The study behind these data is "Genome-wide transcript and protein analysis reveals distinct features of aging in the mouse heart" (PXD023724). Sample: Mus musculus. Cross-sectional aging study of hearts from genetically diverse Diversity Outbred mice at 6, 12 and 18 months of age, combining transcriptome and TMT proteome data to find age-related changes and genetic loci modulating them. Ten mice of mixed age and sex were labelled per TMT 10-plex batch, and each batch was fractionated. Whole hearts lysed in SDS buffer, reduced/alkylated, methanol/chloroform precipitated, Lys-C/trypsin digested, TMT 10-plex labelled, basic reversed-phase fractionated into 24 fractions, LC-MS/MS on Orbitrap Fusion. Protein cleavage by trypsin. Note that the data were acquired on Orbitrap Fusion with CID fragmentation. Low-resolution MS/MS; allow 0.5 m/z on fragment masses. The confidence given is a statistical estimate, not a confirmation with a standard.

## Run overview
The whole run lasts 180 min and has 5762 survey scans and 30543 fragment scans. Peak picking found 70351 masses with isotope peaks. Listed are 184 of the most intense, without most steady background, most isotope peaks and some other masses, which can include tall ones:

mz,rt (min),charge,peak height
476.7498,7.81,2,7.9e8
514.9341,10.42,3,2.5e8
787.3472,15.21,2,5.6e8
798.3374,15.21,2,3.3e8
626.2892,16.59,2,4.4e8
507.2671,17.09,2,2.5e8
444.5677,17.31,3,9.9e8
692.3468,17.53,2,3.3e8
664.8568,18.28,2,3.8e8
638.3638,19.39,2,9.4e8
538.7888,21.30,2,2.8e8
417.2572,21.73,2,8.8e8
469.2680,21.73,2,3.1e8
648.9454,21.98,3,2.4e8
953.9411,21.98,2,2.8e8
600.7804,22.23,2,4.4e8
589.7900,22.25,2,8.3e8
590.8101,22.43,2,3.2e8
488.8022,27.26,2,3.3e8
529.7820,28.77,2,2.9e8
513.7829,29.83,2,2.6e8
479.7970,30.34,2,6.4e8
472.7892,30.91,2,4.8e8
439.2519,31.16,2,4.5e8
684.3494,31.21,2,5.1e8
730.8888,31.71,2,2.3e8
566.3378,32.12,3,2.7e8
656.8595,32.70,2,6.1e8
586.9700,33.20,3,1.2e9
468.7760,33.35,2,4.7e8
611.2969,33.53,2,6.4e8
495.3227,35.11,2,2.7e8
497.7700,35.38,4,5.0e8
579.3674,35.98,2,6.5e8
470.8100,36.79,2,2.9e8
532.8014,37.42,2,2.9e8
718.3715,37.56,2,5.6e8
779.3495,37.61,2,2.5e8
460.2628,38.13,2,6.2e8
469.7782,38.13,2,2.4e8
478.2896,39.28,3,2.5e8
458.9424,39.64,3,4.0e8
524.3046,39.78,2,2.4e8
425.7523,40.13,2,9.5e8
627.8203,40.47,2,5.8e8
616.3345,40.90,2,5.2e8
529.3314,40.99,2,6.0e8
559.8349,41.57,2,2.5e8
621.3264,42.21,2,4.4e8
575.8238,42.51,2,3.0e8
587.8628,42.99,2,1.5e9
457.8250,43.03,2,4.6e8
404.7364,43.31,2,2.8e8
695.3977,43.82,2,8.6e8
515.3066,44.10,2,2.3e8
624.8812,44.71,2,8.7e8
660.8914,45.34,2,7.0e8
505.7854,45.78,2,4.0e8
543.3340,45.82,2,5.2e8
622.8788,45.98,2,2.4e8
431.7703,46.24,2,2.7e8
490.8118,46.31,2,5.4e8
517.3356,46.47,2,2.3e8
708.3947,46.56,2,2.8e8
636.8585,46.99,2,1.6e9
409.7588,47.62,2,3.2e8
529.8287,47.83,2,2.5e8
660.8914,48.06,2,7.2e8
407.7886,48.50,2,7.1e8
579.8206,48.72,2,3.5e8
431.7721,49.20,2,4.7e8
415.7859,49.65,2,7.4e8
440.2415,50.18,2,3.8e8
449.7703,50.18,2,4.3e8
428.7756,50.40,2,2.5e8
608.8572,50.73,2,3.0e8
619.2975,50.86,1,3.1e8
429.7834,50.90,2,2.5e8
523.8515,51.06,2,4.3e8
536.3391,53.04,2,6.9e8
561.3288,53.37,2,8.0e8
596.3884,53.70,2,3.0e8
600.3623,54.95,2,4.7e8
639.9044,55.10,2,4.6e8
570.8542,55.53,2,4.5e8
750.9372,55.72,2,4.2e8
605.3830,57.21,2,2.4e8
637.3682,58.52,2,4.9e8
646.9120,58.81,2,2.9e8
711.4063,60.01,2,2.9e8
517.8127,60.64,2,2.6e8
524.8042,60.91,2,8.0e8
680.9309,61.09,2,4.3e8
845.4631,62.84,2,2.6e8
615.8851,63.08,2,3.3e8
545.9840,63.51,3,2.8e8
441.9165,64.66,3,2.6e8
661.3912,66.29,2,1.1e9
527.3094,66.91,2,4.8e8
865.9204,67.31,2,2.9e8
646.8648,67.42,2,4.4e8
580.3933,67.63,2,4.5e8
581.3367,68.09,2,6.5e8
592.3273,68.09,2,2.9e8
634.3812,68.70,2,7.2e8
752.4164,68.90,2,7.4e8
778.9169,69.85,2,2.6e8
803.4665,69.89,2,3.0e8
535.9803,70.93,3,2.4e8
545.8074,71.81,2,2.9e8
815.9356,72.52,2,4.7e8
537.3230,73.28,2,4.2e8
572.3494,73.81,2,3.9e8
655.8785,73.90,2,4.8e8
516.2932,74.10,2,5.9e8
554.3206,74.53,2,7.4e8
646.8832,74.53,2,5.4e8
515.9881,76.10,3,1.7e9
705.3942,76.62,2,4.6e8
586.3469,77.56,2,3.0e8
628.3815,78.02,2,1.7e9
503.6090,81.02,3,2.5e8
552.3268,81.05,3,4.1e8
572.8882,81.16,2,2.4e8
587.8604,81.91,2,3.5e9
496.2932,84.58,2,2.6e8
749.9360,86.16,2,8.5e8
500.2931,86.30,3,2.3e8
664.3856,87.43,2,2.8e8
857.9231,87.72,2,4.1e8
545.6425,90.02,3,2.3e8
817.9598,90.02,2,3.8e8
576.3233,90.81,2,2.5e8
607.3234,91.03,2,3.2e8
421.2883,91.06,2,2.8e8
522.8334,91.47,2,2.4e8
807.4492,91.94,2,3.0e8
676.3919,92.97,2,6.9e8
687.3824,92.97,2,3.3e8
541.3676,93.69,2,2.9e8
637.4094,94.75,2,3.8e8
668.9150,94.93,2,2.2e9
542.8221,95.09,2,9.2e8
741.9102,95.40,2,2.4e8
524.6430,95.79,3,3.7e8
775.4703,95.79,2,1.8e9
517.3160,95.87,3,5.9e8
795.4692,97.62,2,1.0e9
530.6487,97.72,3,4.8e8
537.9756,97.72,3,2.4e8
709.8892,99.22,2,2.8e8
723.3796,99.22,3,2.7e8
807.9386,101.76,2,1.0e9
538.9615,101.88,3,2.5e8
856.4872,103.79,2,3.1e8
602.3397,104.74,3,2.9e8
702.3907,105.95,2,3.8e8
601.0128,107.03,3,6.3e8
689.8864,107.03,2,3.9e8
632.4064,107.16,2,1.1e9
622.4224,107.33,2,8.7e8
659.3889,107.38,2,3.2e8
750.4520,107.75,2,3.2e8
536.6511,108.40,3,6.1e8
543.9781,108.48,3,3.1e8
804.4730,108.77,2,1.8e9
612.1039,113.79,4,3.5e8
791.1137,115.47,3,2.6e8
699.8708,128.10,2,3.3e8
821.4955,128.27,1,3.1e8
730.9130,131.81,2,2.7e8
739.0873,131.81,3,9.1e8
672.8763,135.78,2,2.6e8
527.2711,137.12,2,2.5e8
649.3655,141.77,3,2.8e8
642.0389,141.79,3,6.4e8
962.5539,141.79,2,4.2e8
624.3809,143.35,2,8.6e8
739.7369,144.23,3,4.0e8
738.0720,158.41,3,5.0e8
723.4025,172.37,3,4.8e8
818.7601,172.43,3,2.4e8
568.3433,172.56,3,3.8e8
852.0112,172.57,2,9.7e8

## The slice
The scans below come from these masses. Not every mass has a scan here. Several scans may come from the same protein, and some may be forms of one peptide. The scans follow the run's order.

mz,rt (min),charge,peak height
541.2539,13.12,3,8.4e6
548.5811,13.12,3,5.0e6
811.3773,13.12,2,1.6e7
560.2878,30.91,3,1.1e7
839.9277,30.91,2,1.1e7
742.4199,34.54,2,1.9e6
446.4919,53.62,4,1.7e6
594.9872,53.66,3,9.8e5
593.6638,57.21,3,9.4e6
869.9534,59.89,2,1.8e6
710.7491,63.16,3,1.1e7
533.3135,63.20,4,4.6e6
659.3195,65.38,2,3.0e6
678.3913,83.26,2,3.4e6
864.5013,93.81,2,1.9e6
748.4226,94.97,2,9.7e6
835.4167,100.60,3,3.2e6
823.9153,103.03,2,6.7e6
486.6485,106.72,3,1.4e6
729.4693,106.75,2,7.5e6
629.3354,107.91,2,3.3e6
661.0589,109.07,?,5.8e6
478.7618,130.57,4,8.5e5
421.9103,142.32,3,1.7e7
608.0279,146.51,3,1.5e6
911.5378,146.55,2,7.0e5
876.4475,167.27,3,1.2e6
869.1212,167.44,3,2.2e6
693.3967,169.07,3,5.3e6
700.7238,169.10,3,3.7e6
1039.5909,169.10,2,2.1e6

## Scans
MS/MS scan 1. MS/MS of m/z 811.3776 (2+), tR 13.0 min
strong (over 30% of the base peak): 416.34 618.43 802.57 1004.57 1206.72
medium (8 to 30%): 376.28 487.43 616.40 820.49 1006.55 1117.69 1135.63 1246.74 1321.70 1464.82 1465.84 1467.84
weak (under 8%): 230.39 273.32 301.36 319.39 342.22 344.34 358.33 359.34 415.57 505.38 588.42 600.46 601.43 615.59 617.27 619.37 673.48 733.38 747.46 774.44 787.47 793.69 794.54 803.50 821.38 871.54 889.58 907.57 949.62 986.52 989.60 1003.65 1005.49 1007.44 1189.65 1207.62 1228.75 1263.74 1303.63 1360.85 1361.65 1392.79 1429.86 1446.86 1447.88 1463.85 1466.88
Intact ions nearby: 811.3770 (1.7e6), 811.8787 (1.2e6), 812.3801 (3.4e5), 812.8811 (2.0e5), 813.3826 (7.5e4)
Peak assignments:
  376.28 y3
  505.38 y4
  618.43 y5
  733.38 y6
  820.49 y7
  1006.55 y9
  1135.63 y10
  1206.72 y11
  1321.70 y12
  301.36 b1
  416.34 b2
  487.43 b3
  616.40 b4
  673.48 b5
  889.58 b7
  1004.57 b8
  1117.69 b9
  1246.74 b10
  1360.85 b11
  1447.88 b12
  359.34 y3-NH3
  600.46 y5-H2O
  601.43 y5-NH3
  989.60 y9-NH3
  1189.65 y11-NH3
  1303.63 y12-H2O
  871.54 b7-H2O
  986.52 b8-H2O
  1228.75 b10-H2O
  1429.86 b12-H2O
  273.32 a1
  588.42 a4
  774.44 a6
  617.27 b4 13C
  619.37 y5 13C
  821.38 y7 13C
  1005.49 b8 13C
  1007.44 y9 13C
  1207.62 y11 13C
ID: (tmt)-ADAEGESDLENSR
Estimated probability: 99%
Lower-ranked matches: none found
Protein: Talin-1 (Tln1, P26039)

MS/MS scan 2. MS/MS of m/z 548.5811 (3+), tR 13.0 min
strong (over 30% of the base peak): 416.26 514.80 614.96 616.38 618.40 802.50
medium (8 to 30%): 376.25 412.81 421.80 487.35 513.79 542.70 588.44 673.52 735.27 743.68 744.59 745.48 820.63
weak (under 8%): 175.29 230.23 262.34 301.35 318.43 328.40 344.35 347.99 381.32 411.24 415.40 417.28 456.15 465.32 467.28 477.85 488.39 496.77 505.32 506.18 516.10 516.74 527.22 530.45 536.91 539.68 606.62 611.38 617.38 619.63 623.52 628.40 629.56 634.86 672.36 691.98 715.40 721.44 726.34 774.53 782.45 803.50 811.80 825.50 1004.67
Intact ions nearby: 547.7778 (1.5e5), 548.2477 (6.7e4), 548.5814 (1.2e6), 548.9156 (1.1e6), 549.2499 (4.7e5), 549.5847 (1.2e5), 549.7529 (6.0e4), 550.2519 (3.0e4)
Against scan 1, this peptide measures about 21.98 Da heavier. The peaks in common include that scan's b2, b3, b4, b5, y3, y4, y5 and y7.
Peak assignments:
  175.29 y1
  262.34 y2
  376.25 y3
  505.32 y4
  618.40 y5
  820.63 y7
  514.80 y9++
  614.96 y11++
  672.36 y12++
  301.35 b1
  416.26 b2
  487.35 b3
  616.38 b4
  673.52 b5
  412.81 b6++
  513.79 b8++
  634.86 b10++
  691.98 b11++
  735.27 b12++
  715.40 y6-H2O
  588.44 a4
  542.70 precursor-H2O+++
  417.28 b2 13C
  488.39 b3 13C
  506.18 y4 13C
  617.38 b4 13C
ID: (tmt)-ADAEGESDLENSR and a sodium ion in place of a proton (+21.982 Da), position not fixed by the fragments
Estimated probability: 90%
Lower-ranked matches: none found
Protein: Talin-1 (Tln1, P26039)

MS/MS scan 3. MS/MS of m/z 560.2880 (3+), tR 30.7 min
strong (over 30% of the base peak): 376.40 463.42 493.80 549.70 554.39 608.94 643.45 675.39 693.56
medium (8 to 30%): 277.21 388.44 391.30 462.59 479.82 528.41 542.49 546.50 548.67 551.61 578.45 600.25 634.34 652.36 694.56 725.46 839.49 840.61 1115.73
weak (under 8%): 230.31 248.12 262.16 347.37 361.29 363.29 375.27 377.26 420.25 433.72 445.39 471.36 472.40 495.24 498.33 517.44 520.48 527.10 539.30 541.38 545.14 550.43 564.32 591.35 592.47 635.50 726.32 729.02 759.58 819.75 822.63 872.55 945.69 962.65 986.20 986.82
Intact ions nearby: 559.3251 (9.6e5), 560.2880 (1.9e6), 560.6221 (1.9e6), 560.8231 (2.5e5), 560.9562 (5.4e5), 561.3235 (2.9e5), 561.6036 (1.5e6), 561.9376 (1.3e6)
Peak assignments:
  376.40 y1
  463.42 y2
  693.56 y4
  347.37 y4++
  551.61 y7++
  578.45 b3
  725.46 b4
  839.49 b5
  493.80 b6++
  1115.73 b7
  608.94 b8++
  652.36 b9++
  445.39 y2-H2O
  546.50 y3-H2O
  542.49 y7-H2O++
  549.70 b7-H2O++
  643.45 b9-H2O++
  550.43 a3
  554.39 precursor-H2O+++
  377.26 y1 13C
  694.56 y4 13C
  726.32 b4 13C
ID: (tmt)-GYQM(ox)NFETSK(tmt)
Estimated probability: 99%
Lower-ranked matches: none found
Protein: Non-selective voltage-gated ion channel VDAC1 (Vdac1, Q60932)

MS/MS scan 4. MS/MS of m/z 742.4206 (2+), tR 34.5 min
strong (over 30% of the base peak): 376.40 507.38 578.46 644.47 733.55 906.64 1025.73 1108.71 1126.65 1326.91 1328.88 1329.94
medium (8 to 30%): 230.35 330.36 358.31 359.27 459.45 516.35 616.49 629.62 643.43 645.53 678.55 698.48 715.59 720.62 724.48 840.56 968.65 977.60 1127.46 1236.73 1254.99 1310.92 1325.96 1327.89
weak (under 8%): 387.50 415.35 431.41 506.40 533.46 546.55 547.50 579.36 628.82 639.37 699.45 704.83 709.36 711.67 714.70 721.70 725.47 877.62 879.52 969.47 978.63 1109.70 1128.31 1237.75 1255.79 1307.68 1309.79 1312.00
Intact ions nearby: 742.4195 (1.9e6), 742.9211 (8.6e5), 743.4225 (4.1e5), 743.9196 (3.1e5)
Peak assignments:
  376.40 y1
  507.38 y2
  578.46 y3
  840.56 y5
  968.65 y6
  1025.73 y7
  1126.65 y8
  358.31 b1
  459.45 b2
  516.35 b3
  644.47 b4
  906.64 b6
  977.60 b7
  1108.71 b8
  724.48 y4-NH3
  330.36 a1
  431.41 a2
  616.49 a4
  733.55 precursor-H2O++
  359.27 b1 13C
  579.36 y3 13C
  645.53 b4 13C
  969.47 y6 13C
  978.63 b7 13C
  1127.46 y8 13C
ID: (tmt)-QTGQVYAMK(tmt)
Estimated probability: 99%
Lower-ranked matches: none found
Protein: Myotonin-protein kinase (Dmpk, P54265)

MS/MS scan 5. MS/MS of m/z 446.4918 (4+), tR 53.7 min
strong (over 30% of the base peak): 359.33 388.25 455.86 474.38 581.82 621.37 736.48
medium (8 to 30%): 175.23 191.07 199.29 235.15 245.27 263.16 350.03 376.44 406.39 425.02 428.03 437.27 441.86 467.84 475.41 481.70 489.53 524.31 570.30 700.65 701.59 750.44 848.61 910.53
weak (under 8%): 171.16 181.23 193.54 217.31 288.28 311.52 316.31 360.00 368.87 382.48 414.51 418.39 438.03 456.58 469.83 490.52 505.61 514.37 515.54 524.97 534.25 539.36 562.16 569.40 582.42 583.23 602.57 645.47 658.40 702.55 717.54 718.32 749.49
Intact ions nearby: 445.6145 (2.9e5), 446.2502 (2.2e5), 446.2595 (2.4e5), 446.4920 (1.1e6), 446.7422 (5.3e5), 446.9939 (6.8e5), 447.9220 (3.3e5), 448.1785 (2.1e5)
Peak assignments:
  175.23 y1
  288.28 y2
  359.33 y3
  474.38 y4
  621.37 y5
  736.48 y6
  368.87 y6++
  437.27 y7++
  406.39 b4++
  910.53 b5
  455.86 b5++
  524.31 b6++
  350.03 b6+++
  581.82 b7++
  388.25 b7+++
  475.41 y4 13C
ID: (tmt)-RVYYVHDFDALR
Estimated probability: 99%
Lower-ranked matches: none found
Protein: a variant or close relative of Collagen alpha-6(VI) chain (Col6a6, Q8C6K9)

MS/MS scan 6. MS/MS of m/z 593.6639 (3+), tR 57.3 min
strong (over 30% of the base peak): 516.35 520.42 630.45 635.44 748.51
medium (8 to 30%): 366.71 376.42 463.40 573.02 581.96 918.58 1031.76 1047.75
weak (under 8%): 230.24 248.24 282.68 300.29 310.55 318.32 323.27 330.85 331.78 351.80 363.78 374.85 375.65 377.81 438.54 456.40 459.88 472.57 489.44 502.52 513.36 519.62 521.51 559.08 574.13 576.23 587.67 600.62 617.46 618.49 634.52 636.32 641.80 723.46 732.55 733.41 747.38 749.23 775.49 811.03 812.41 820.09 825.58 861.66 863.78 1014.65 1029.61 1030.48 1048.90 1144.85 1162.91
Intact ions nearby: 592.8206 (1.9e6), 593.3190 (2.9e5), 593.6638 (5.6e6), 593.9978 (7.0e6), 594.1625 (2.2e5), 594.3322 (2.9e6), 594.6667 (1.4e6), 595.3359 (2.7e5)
Peak assignments:
  376.42 y1
  463.40 y2
  520.42 y3
  635.44 y4
  318.32 y4++
  748.51 y5
  374.85 y5++
  861.66 y6
  1047.75 y7
  581.96 y8++
  732.55 b5
  366.71 b5++
  918.58 b6
  459.88 b6++
  1031.76 b7
  516.35 b7++
  630.45 b9++
  573.02 b8++ or y8-H2O++
  521.51 y3 13C
  636.32 y4 13C
  733.41 b5 13C
  1048.90 y7 13C
ID: (tmt)-RSGSDWILN(deam)GSK(tmt)
Estimated probability: 99%
Lower-ranked matches: none found
Protein: Long-chain specific acyl-CoA dehydrogenase, mitochondrial (Acadl, P51174)

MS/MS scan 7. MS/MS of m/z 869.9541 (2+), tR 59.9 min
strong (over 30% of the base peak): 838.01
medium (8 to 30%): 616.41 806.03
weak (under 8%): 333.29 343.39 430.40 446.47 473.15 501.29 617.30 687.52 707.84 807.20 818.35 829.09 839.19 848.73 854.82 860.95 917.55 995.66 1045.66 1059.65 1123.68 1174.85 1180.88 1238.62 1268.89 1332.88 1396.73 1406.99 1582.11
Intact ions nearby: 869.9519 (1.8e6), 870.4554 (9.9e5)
Peak assignments:
  333.29 y3
  1123.68 y10
  1396.73 y13
  343.39 b1
  430.40 b2
  616.41 b4
  687.52 b5
  860.95 precursor-H2O++
  617.30 b4 13C
ID: (tmt)-ISADAM(ox)M(ox)QALLGTR
Estimated probability: 99%
Lower-ranked matches: none found
Protein: Troponin I, cardiac muscle (Tnni3, P48787)

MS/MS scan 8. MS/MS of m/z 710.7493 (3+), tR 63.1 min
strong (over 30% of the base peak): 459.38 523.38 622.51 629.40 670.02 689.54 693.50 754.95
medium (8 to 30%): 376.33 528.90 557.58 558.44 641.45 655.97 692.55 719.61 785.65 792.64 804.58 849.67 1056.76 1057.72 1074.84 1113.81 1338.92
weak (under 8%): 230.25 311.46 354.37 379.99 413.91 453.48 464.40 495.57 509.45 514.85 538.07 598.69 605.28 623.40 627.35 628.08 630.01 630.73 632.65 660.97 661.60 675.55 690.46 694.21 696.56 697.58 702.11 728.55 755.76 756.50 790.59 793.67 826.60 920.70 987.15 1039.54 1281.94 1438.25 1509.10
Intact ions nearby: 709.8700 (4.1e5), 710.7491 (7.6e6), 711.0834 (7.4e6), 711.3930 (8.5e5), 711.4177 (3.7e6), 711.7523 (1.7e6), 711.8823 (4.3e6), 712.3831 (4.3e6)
Peak assignments:
  376.33 y1
  523.38 y2
  622.51 y3
  693.50 y4
  792.64 y5
  849.67 y6
  920.70 y7
  509.45 y8++
  1074.84 y9
  538.07 y9++
  598.69 b3
  697.58 b4
  826.60 b5
  413.91 b5++
  464.40 b6++
  1056.76 b7
  1113.81 b8
  557.58 b8++
  1281.94 b10
  641.45 b10++
  1338.92 b11
  670.02 b11++
  719.61 b12++
  1509.10 b13
  754.95 b13++
  804.58 b14++
  675.55 y4-H2O
  632.65 b10-H2O++
  660.97 b11-H2O++
  528.90 b7++ or y9-H2O++
  623.40 y3 13C
  793.67 y5 13C
  1057.72 b7 13C
ID: (tmt)-RVLVETEGPAGVAVM(ox)K(tmt)
Estimated probability: 99%
Lower-ranked matches: none found
Protein: Enoyl-CoA delta isomerase 1, mitochondrial (Eci1, P42125)

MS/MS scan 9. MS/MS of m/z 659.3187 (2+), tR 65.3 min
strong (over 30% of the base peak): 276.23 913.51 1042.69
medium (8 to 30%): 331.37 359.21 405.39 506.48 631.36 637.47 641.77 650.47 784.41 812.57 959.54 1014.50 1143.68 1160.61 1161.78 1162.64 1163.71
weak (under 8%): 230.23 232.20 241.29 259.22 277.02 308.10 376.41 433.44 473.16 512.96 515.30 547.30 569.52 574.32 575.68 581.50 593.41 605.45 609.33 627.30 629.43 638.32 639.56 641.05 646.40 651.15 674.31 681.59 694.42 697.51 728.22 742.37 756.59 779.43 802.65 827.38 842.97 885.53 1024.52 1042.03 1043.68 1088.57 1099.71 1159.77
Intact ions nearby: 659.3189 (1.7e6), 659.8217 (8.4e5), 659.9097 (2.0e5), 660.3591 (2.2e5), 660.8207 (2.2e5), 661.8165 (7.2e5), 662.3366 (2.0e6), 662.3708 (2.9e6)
Peak assignments:
  276.23 y2
  405.39 y3
  681.59 y5
  812.57 y6
  959.54 y7
  359.21 b1
  506.48 b2
  637.47 b3
  784.41 b4
  913.51 b5
  1042.69 b6
  1143.68 b7
  1024.52 b6-H2O
  331.37 a1
  609.33 a3
  650.47 precursor-H2O++
  638.32 b3 13C
  1043.68 b6 13C
ID: (tmt)-EFMFEETR
Estimated probability: 99%
Lower-ranked matches: none found
Protein: Long-chain specific acyl-CoA dehydrogenase, mitochondrial (Acadl, P51174)

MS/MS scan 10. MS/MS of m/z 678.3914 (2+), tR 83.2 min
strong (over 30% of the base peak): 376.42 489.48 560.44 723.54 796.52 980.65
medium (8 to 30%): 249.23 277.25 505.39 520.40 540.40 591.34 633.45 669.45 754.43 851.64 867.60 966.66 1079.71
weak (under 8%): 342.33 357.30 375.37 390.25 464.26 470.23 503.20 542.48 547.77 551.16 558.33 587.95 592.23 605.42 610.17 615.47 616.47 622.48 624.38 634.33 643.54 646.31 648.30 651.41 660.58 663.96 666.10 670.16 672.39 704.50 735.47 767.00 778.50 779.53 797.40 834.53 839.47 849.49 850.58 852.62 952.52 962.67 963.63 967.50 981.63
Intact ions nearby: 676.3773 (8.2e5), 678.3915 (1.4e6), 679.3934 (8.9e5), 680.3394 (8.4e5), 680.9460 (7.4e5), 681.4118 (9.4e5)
Peak assignments:
  376.42 y1
  489.48 y2
  560.44 y3
  723.54 y4
  851.64 y5
  966.66 y6
  1079.71 y7
  540.40 y7++
  277.25 b2
  390.25 b3
  505.39 b4
  633.45 b5
  796.52 b6
  867.60 b7
  980.65 b8
  542.48 y3-H2O
  615.47 b5-H2O
  616.47 b5-NH3
  778.50 b6-H2O
  849.49 b7-H2O
  850.58 b7-NH3
  962.67 b8-H2O
  963.63 b8-NH3
  249.23 a2
  605.42 a5
  669.45 precursor-H2O++
  634.33 b5 13C
  797.40 b6 13C
  852.62 y5 13C
  967.50 y6 13C
  981.63 b8 13C
ID: YLLDQYALK(tmt)
Estimated probability: 99%
Lower-ranked matches: none found
Protein: Myomesin 2 (Myom2, Q14BI5)

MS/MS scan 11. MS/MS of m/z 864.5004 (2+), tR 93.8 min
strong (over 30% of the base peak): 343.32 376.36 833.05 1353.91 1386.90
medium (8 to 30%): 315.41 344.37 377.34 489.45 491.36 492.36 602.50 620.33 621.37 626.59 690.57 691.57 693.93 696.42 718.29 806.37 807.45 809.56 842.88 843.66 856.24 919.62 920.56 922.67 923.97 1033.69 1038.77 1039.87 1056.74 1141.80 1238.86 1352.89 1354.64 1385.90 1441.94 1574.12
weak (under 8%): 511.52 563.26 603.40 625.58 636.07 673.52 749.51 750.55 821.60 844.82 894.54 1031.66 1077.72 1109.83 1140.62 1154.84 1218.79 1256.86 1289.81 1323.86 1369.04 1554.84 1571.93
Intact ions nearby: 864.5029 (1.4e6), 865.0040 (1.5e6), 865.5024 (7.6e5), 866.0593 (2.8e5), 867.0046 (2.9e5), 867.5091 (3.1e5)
Peak assignments:
  376.36 y1
  491.36 y2
  620.33 y3
  749.51 y4
  806.37 y5
  919.62 y6
  1385.90 y11
  343.32 b1
  511.52 b3
  625.58 b4
  696.42 b5
  809.56 b6
  922.67 b7
  1352.89 b11
  602.50 y3-H2O
  636.07 y10-H2O++
  315.41 a1
  377.34 y1 13C
  920.56 y6 13C
ID: (tmt)-LPANALLGEEN(deam)K(tmt)
Estimated probability: 99%
Lower-ranked matches: none found
Protein: Long-chain specific acyl-CoA dehydrogenase, mitochondrial (Acadl, P51174)

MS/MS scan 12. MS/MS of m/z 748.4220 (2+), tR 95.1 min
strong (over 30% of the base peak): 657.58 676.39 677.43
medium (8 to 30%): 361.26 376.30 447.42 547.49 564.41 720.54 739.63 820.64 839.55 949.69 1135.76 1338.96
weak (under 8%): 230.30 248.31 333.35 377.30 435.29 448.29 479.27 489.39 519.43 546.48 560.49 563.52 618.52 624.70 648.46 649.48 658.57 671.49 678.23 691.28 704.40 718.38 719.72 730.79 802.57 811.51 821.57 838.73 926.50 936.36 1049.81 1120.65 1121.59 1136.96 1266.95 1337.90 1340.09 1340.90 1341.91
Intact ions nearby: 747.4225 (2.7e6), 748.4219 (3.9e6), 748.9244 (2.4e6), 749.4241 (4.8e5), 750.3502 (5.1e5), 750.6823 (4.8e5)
Peak assignments:
  376.30 y1
  447.42 y2
  560.49 y3
  657.58 y4
  820.64 y5
  949.69 y6
  1135.76 y7
  361.26 b1
  547.49 b2
  676.39 b3
  839.55 b4
  1049.81 b6
  1120.65 b7
  333.35 a1
  519.43 a2
  648.46 a3
  811.51 a4
  739.63 precursor-H2O++
  377.30 y1 13C
  448.29 y2 13C
  1121.59 b7 13C
ID: (tmt)-MWEYPIAK(tmt)
Estimated probability: 99%
Lower-ranked matches: none found
Protein: Long-chain specific acyl-CoA dehydrogenase, mitochondrial (Acadl, P51174)

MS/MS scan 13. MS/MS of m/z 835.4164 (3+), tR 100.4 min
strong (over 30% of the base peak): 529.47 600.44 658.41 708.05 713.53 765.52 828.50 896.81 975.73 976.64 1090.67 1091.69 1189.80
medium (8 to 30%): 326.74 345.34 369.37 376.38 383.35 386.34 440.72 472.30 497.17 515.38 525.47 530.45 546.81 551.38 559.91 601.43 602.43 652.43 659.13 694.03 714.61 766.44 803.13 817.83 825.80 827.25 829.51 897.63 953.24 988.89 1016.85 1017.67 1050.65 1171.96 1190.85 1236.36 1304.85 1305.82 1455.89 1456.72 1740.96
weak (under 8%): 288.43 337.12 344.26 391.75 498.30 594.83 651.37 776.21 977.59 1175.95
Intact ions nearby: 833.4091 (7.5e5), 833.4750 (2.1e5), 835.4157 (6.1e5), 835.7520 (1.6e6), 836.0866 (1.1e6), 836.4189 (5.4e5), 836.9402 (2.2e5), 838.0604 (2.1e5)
Peak assignments:
  288.43 y2
  472.30 y4
  529.47 y5
  600.44 y6
  713.53 y7
  828.50 y8
  975.73 y9
  1090.67 y10
  1189.80 y11
  1304.85 y12
  386.34 b1
  515.38 b2
  652.43 b3
  326.74 b3++
  383.35 b4++
  497.17 b6++
  525.47 b7++
  658.41 b9++
  708.05 b10++
  559.91 b12+++
  896.81 b13++
  953.24 b14++
  988.89 b15++
  765.52 b4 or b11++
  530.45 y5 13C
  601.43 y6 13C
  714.61 y7 13C
  829.51 y8 13C
  976.64 y9 13C
  1190.85 y11 13C
  1305.82 y12 13C
ID: (tmt)-REHINLGC(triox)DVDFDIAGPSIR
Estimated probability: 90%
Lower-ranked matches: none found
Protein: Non-selective voltage-gated ion channel VDAC1 (Vdac1, Q60932)

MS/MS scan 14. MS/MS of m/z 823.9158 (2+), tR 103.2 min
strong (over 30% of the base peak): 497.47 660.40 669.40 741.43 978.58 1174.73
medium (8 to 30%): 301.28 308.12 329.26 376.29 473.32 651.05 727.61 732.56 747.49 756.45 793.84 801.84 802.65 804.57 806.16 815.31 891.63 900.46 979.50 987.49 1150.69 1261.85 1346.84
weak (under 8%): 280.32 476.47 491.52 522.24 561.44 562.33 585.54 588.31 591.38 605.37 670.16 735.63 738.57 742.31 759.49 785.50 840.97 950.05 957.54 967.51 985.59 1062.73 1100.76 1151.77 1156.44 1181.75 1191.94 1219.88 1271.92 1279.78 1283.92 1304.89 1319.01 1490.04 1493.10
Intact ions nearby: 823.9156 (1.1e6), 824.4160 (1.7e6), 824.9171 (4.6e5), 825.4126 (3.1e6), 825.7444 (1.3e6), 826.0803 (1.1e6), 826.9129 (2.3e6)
Peak assignments:
  329.26 y2
  473.32 y4
  669.40 y6
  756.45 y7
  900.46 y9
  987.49 y10
  1150.69 y11
  1346.84 y13
  301.28 b1
  497.47 b3
  660.40 b4
  747.49 b5
  804.57 b6
  891.63 b7
  978.58 b8
  1174.73 b10
  1261.85 b11
  738.57 y7-H2O
  815.31 precursor-H2O++
  979.50 b8 13C
  1151.77 y11 13C
ID: (tmt)-APVYSGSSPVSGYF
Estimated probability: 99%
Lower-ranked matches: none found
Protein: Myomesin 2 (Myom2, Q14BI5)

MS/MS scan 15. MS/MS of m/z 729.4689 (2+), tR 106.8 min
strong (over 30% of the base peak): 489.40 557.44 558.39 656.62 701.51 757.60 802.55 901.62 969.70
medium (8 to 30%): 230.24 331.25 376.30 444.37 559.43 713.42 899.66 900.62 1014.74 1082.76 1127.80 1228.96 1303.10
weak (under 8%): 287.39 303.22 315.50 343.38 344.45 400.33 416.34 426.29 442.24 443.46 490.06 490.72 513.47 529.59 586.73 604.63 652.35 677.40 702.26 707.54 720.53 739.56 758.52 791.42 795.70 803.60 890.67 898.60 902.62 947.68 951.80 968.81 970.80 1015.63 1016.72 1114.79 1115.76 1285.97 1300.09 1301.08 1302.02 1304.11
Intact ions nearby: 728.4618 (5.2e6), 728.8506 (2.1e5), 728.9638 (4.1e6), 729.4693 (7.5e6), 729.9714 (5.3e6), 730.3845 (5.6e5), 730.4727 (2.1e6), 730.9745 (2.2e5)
Peak assignments:
  376.30 y1
  489.40 y2
  701.51 y4
  802.55 y5
  901.62 y6
  1014.74 y7
  1127.80 y8
  331.25 b1
  444.37 b2
  557.44 b3
  656.62 b4
  757.60 b5
  969.70 b7
  1082.76 b8
  426.29 b2-H2O
  739.56 b5-H2O
  303.22 a1
  416.34 a2
  529.59 a3
  720.53 precursor-H2O++
  758.52 b5 13C
  803.60 y5 13C
  902.62 y6 13C
  970.80 b7 13C
  1015.63 y7 13C
ID: (tmt)-TLLVTPDLK(tmt)
Estimated probability: 99%
Lower-ranked matches: none found
Protein: Myomesin 2 (Myom2, Q14BI5)

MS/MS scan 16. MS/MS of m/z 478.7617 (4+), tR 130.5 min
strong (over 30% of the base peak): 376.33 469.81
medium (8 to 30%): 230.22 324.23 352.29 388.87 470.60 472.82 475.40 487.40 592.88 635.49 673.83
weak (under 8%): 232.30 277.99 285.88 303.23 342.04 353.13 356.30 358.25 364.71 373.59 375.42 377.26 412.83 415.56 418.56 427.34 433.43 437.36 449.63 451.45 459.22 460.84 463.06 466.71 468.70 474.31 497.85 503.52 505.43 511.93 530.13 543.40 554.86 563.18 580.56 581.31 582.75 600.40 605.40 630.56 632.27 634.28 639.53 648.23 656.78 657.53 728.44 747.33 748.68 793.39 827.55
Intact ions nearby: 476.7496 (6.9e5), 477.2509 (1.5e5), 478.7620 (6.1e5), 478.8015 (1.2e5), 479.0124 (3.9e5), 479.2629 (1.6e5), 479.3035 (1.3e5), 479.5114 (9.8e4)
Peak assignments:
  376.33 y1
  475.40 y2
  635.49 y3
  543.40 y7++
  592.88 y8++
  358.25 b1
  487.40 b2
  600.40 b3
  728.44 b4
  827.55 b5
  377.26 y1 13C
ID: (tmt)-QELQVIADLC(cam)VK(tmt) with a calcium ion in place of two protons (+37.947 Da); the site is not settled
Estimated probability: 90%
Lower-ranked matches: none found
Protein: Kynurenine--oxoglutarate transaminase 3 (Kyat3, Q71RI9)

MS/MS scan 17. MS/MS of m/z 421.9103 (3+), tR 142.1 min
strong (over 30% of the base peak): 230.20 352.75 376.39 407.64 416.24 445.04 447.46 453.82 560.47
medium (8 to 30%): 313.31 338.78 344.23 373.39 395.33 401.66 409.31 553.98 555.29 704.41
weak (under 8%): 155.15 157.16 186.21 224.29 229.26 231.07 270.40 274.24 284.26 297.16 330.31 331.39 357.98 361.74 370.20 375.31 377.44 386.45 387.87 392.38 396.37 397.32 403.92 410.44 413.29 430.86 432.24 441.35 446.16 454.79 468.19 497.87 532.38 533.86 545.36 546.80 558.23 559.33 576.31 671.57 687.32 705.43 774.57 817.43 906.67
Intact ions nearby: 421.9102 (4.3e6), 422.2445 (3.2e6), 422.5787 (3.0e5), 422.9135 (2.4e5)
Peak assignments:
  376.39 y1
  447.46 y2
  576.31 y3
  817.43 b5
  409.31 b5++
  445.04 b6++
  344.23 y4-H2O++
  416.24 precursor-H2O+++
  377.44 y1 13C
ID: (tmt)-ESLEEAK(tmt)
Estimated probability: 45%
Lower-ranked matches: (tmt)-TDLEAEK(tmt), 45%
Protein: Myosin-10 (Myh10, Q61879) (or a close relative), if the peptide is right

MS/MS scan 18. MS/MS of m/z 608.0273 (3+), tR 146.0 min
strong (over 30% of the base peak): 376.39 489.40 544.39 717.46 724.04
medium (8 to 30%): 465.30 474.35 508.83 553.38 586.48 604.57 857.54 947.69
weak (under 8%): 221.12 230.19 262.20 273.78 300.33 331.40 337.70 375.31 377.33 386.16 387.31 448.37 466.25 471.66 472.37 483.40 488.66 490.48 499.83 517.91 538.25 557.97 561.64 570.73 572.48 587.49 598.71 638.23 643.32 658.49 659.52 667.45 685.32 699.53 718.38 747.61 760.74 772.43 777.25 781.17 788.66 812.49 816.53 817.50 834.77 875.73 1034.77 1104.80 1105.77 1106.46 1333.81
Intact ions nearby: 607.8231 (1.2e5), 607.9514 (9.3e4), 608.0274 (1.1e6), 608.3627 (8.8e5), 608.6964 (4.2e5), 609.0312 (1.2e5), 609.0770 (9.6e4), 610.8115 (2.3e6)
Peak assignments:
  376.39 y1
  489.40 y2
  604.57 y3
  717.46 y4
  788.66 y5
  875.73 y6
  448.37 b2
  561.64 b3
  747.61 b5
  834.77 b6
  947.69 b7
  474.35 b7++
  1034.77 b8
  517.91 b8++
  1105.77 b9
  553.38 b9++
  1333.81 b11
  667.45 b11++
  724.04 b12++
  586.48 y3-H2O
  699.53 y4-H2O
  857.54 y6-H2O
  816.53 b6-H2O
  465.30 b7-H2O++
  508.83 b8-H2O++
  544.39 b9-H2O++
  377.33 y1 13C
  490.48 y2 13C
  718.38 y4 13C
  817.50 b6-H2O 13C
ID: (tmt)-AFLGESISALDIK(tmt)
Estimated probability: 99%
Lower-ranked matches: none found
Protein: Collagen alpha-6(VI) chain (Col6a6, Q8C6K9)

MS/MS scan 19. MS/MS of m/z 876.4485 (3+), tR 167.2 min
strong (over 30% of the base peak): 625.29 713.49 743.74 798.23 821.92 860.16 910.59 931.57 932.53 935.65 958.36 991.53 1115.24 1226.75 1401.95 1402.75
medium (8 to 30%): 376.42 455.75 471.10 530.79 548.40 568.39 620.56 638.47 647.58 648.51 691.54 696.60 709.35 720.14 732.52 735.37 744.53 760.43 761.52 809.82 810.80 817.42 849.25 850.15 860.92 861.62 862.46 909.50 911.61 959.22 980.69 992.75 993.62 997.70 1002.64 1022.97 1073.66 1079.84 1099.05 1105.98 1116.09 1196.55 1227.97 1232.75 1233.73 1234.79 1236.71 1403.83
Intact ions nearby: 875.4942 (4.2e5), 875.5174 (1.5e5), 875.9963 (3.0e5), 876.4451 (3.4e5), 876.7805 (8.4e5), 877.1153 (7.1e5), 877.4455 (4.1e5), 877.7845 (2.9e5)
Peak assignments:
  471.10 y4
  735.37 y6
  931.57 y8
  1002.64 y9
  1073.66 y10
  1233.73 y11
  1401.95 y13
  568.39 b3
  696.60 b4
  910.59 b6
  997.70 b7
  1226.75 b9
  849.25 b14++
  1022.97 b17++
  1196.55 b20++
  980.69 b7-NH3
  911.61 b6 13C
ID: (tmt)-QPLQITSTQPAC(cam)AAPVELAYAF and a sodium ion in place of a proton (+21.982 Da), position not fixed by the fragments
Estimated probability: 90%
Lower-ranked matches: none found
Protein: NHL repeat-containing protein 2 (Nhlrc2, Q8BZW8)

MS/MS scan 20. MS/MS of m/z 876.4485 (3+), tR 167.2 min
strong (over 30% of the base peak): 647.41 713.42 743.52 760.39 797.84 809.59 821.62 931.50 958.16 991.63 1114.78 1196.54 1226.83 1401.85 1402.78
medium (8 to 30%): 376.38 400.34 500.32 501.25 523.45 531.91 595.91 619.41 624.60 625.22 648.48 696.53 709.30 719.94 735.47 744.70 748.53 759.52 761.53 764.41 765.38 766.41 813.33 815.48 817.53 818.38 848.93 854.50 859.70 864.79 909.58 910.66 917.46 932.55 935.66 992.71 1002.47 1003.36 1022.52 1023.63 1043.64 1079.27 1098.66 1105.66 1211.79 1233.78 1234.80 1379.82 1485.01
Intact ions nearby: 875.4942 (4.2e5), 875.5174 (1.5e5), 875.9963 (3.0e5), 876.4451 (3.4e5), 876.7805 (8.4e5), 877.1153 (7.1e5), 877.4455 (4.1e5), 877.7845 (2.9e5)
Peak assignments:
  400.34 y3
  735.47 y6
  931.50 y8
  1002.47 y9
  1233.78 y11
  1401.85 y13
  696.53 b4
  809.59 b5
  910.66 b6
  1098.66 b8
  1226.83 b9
  848.93 b14++
  1022.52 b17++
  1079.27 b18++
  1114.78 b19++
  1196.54 b20++
  1105.66 b19-H2O++
  932.55 y8 13C
  1234.80 y11 13C
  1402.78 y13 13C
ID: (tmt)-QPLQITSTQPAC(cam)AAPVELAYAF plus a sodium ion in place of a proton (+21.982 Da), site not determined
Estimated probability: 40%
Lower-ranked matches: none found
Protein: NHL repeat-containing protein 2 (Nhlrc2, Q8BZW8), if the peptide is right

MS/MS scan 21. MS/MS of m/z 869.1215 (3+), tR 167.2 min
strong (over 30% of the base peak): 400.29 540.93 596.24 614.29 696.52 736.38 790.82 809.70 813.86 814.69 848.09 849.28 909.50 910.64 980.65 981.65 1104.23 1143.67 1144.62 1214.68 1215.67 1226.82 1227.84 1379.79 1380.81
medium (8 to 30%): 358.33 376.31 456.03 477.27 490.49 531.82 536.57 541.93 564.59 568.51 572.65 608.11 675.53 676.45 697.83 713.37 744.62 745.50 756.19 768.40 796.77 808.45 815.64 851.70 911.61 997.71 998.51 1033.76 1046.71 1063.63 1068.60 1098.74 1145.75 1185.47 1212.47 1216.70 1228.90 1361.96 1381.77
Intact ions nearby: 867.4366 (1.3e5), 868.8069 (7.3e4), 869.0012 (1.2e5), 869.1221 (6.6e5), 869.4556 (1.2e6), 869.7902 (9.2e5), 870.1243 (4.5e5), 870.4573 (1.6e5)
Against scan 19, this peptide measures about 21.98 Da lighter. Recurring here: scan 19's b3, b4, b6, b7, b9 and b14++. Shifted by that mass, divided by the ion's charge: that scan's b20++ to 1185.47, y6 to 713.37, y8 to 909.50, y9 to 980.65, y13 to 1379.79.
Peak assignments:
  400.29 y3
  713.37 y6
  909.50 y8
  980.65 y9
  1379.79 y13
  358.33 b1
  568.51 b3
  696.52 b4
  809.70 b5
  910.64 b6
  456.03 b6++
  997.71 b7
  1098.74 b8
  1226.82 b9
  813.86 b13++
  849.28 b14++
  1185.47 b20++
  911.61 b6 13C
  981.65 y9 13C
  998.51 b7 13C
  1227.84 b9 13C
  1380.81 y13 13C
ID: (tmt)-QPLQITSTQPAC(cam)AAPVELAYAF
Estimated probability: 99%
Lower-ranked matches: none found
Protein: NHL repeat-containing protein 2 (Nhlrc2, Q8BZW8)

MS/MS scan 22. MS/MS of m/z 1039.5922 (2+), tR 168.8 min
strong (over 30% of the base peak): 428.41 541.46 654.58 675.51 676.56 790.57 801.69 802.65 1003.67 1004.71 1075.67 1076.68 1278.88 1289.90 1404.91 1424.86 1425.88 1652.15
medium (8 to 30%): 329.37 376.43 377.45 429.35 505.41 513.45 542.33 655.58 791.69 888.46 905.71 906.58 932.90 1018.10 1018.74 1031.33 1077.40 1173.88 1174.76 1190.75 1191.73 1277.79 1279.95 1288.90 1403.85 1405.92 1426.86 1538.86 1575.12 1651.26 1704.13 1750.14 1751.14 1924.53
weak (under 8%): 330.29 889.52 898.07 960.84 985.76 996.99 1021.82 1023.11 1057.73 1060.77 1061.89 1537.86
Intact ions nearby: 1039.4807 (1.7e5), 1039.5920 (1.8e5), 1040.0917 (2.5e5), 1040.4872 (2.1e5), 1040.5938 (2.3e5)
Peak assignments:
  376.43 y1
  505.41 y2
  675.51 y4
  790.57 y5
  905.71 y6
  1018.74 y7
  1075.67 y8
  1190.75 y9
  1277.79 y10
  1424.86 y11
  1537.86 y12
  1750.14 y14
  329.37 b1
  428.41 b2
  541.46 b3
  654.58 b4
  801.69 b5
  1003.67 b7
  1060.77 b8
  1173.88 b9
  1288.90 b10
  1403.85 b11
  888.46 y6-NH3
  1057.73 y8-H2O
  985.76 b7-H2O
  513.45 a3
  377.45 y1 13C
  429.35 b2 13C
  542.33 b3 13C
  655.58 b4 13C
  676.56 y4 13C
  791.69 y5 13C
  889.52 y6-NH3 13C
  906.58 y6 13C
ID: (tmt)-VVLLFSDGLDDGIEK(tmt)
Estimated probability: 99%
Lower-ranked matches: none found
Protein: Collagen alpha-6(VI) chain (Col6a6, Q8C6K9)

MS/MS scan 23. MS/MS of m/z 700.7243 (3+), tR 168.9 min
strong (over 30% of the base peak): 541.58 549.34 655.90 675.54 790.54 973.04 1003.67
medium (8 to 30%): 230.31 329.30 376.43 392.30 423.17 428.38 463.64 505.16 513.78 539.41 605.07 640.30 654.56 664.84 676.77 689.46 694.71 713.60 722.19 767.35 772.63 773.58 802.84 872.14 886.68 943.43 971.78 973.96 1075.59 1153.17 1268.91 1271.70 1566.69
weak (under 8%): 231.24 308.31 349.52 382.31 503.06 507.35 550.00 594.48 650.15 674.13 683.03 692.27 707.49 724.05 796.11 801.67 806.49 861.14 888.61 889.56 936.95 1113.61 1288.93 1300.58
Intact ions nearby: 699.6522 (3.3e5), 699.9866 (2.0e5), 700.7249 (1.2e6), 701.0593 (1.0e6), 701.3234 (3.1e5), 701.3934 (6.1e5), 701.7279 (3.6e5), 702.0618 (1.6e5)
Peak assignments: none
ID: unassigned

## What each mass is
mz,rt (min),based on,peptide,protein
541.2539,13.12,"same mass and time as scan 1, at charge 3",(tmt)-ADAEGESDLENSR,Tln1
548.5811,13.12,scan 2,(tmt)-ADAEGESDLENSR with a sodium ion in place of a proton (+21.982 Da) (unlocalised),Tln1
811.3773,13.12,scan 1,(tmt)-ADAEGESDLENSR,Tln1
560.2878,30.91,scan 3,(tmt)-GYQM(ox)NFETSK(tmt),Vdac1
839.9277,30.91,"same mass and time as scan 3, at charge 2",(tmt)-GYQM(ox)NFETSK(tmt),Vdac1
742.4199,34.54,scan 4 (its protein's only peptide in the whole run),(tmt)-QTGQVYAMK(tmt),Dmpk (rests on one peptide)
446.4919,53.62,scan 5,(tmt)-RVYYVHDFDALR,a variant or close relative of Col6a6
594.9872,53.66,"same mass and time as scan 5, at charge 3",(tmt)-RVYYVHDFDALR,a variant or close relative of Col6a6
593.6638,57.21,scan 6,(tmt)-RSGSDWILN(deam)GSK(tmt),Acadl
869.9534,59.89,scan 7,(tmt)-ISADAM(ox)M(ox)QALLGTR,Tnni3
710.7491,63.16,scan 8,(tmt)-RVLVETEGPAGVAVM(ox)K(tmt),Eci1
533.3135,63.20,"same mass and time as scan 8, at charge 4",(tmt)-RVLVETEGPAGVAVM(ox)K(tmt),Eci1
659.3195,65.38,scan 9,(tmt)-EFMFEETR,Acadl
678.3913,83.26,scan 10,YLLDQYALK(tmt),Myom2
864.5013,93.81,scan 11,(tmt)-LPANALLGEEN(deam)K(tmt),Acadl
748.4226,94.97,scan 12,(tmt)-MWEYPIAK(tmt),Acadl
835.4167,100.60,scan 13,(tmt)-REHINLGC(triox)DVDFDIAGPSIR,Vdac1
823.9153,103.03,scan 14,(tmt)-APVYSGSSPVSGYF,Myom2
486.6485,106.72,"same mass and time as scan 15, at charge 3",(tmt)-TLLVTPDLK(tmt),Myom2
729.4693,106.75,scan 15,(tmt)-TLLVTPDLK(tmt),Myom2
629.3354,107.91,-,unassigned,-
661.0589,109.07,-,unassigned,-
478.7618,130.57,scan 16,(tmt)-QELQVIADLC(cam)VK(tmt) + a calcium ion in place of two protons (+37.947 Da) (site open),Kyat3
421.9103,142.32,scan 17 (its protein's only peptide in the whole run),(tmt)-ESLEEAK(tmt) (only a guess),"Myh10 (or a close relative), if the peptide is right (rests on one peptide)"
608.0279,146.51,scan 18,(tmt)-AFLGESISALDIK(tmt),Col6a6
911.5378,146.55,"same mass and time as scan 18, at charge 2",(tmt)-AFLGESISALDIK(tmt),Col6a6
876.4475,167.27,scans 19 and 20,(tmt)-QPLQITSTQPAC(cam)AAPVELAYAF with a sodium ion in place of a proton (+21.982 Da) (unlocalised),Nhlrc2
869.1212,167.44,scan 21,(tmt)-QPLQITSTQPAC(cam)AAPVELAYAF,Nhlrc2
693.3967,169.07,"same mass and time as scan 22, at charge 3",(tmt)-VVLLFSDGLDDGIEK(tmt),Col6a6
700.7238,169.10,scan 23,unassigned,-
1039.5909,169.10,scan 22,(tmt)-VVLLFSDGLDDGIEK(tmt),Col6a6

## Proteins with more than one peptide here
- Scans 3 and 13: 2 peptides of Non-selective voltage-gated ion channel VDAC1 (Vdac1, Q60932). These scans cover residues 133-152 and 165-174 of its 296 residues.
- Scans 5, 18 and 22: 3 peptides of Collagen alpha-6(VI) chain (Col6a6, Q8C6K9) or of its close relatives.
- Scans 6, 9, 11 and 12: 4 peptides of Long-chain specific acyl-CoA dehydrogenase, mitochondrial (Acadl, P51174). These scans cover residues 190-201, 268-279, 304-311 and 393-400 of its 430 residues.
- Scans 10, 14 and 15: 3 peptides of Myomesin 2 (Myom2, Q14BI5). These scans cover residues 27-35, 300-308 and 835-848 of its 1463 residues.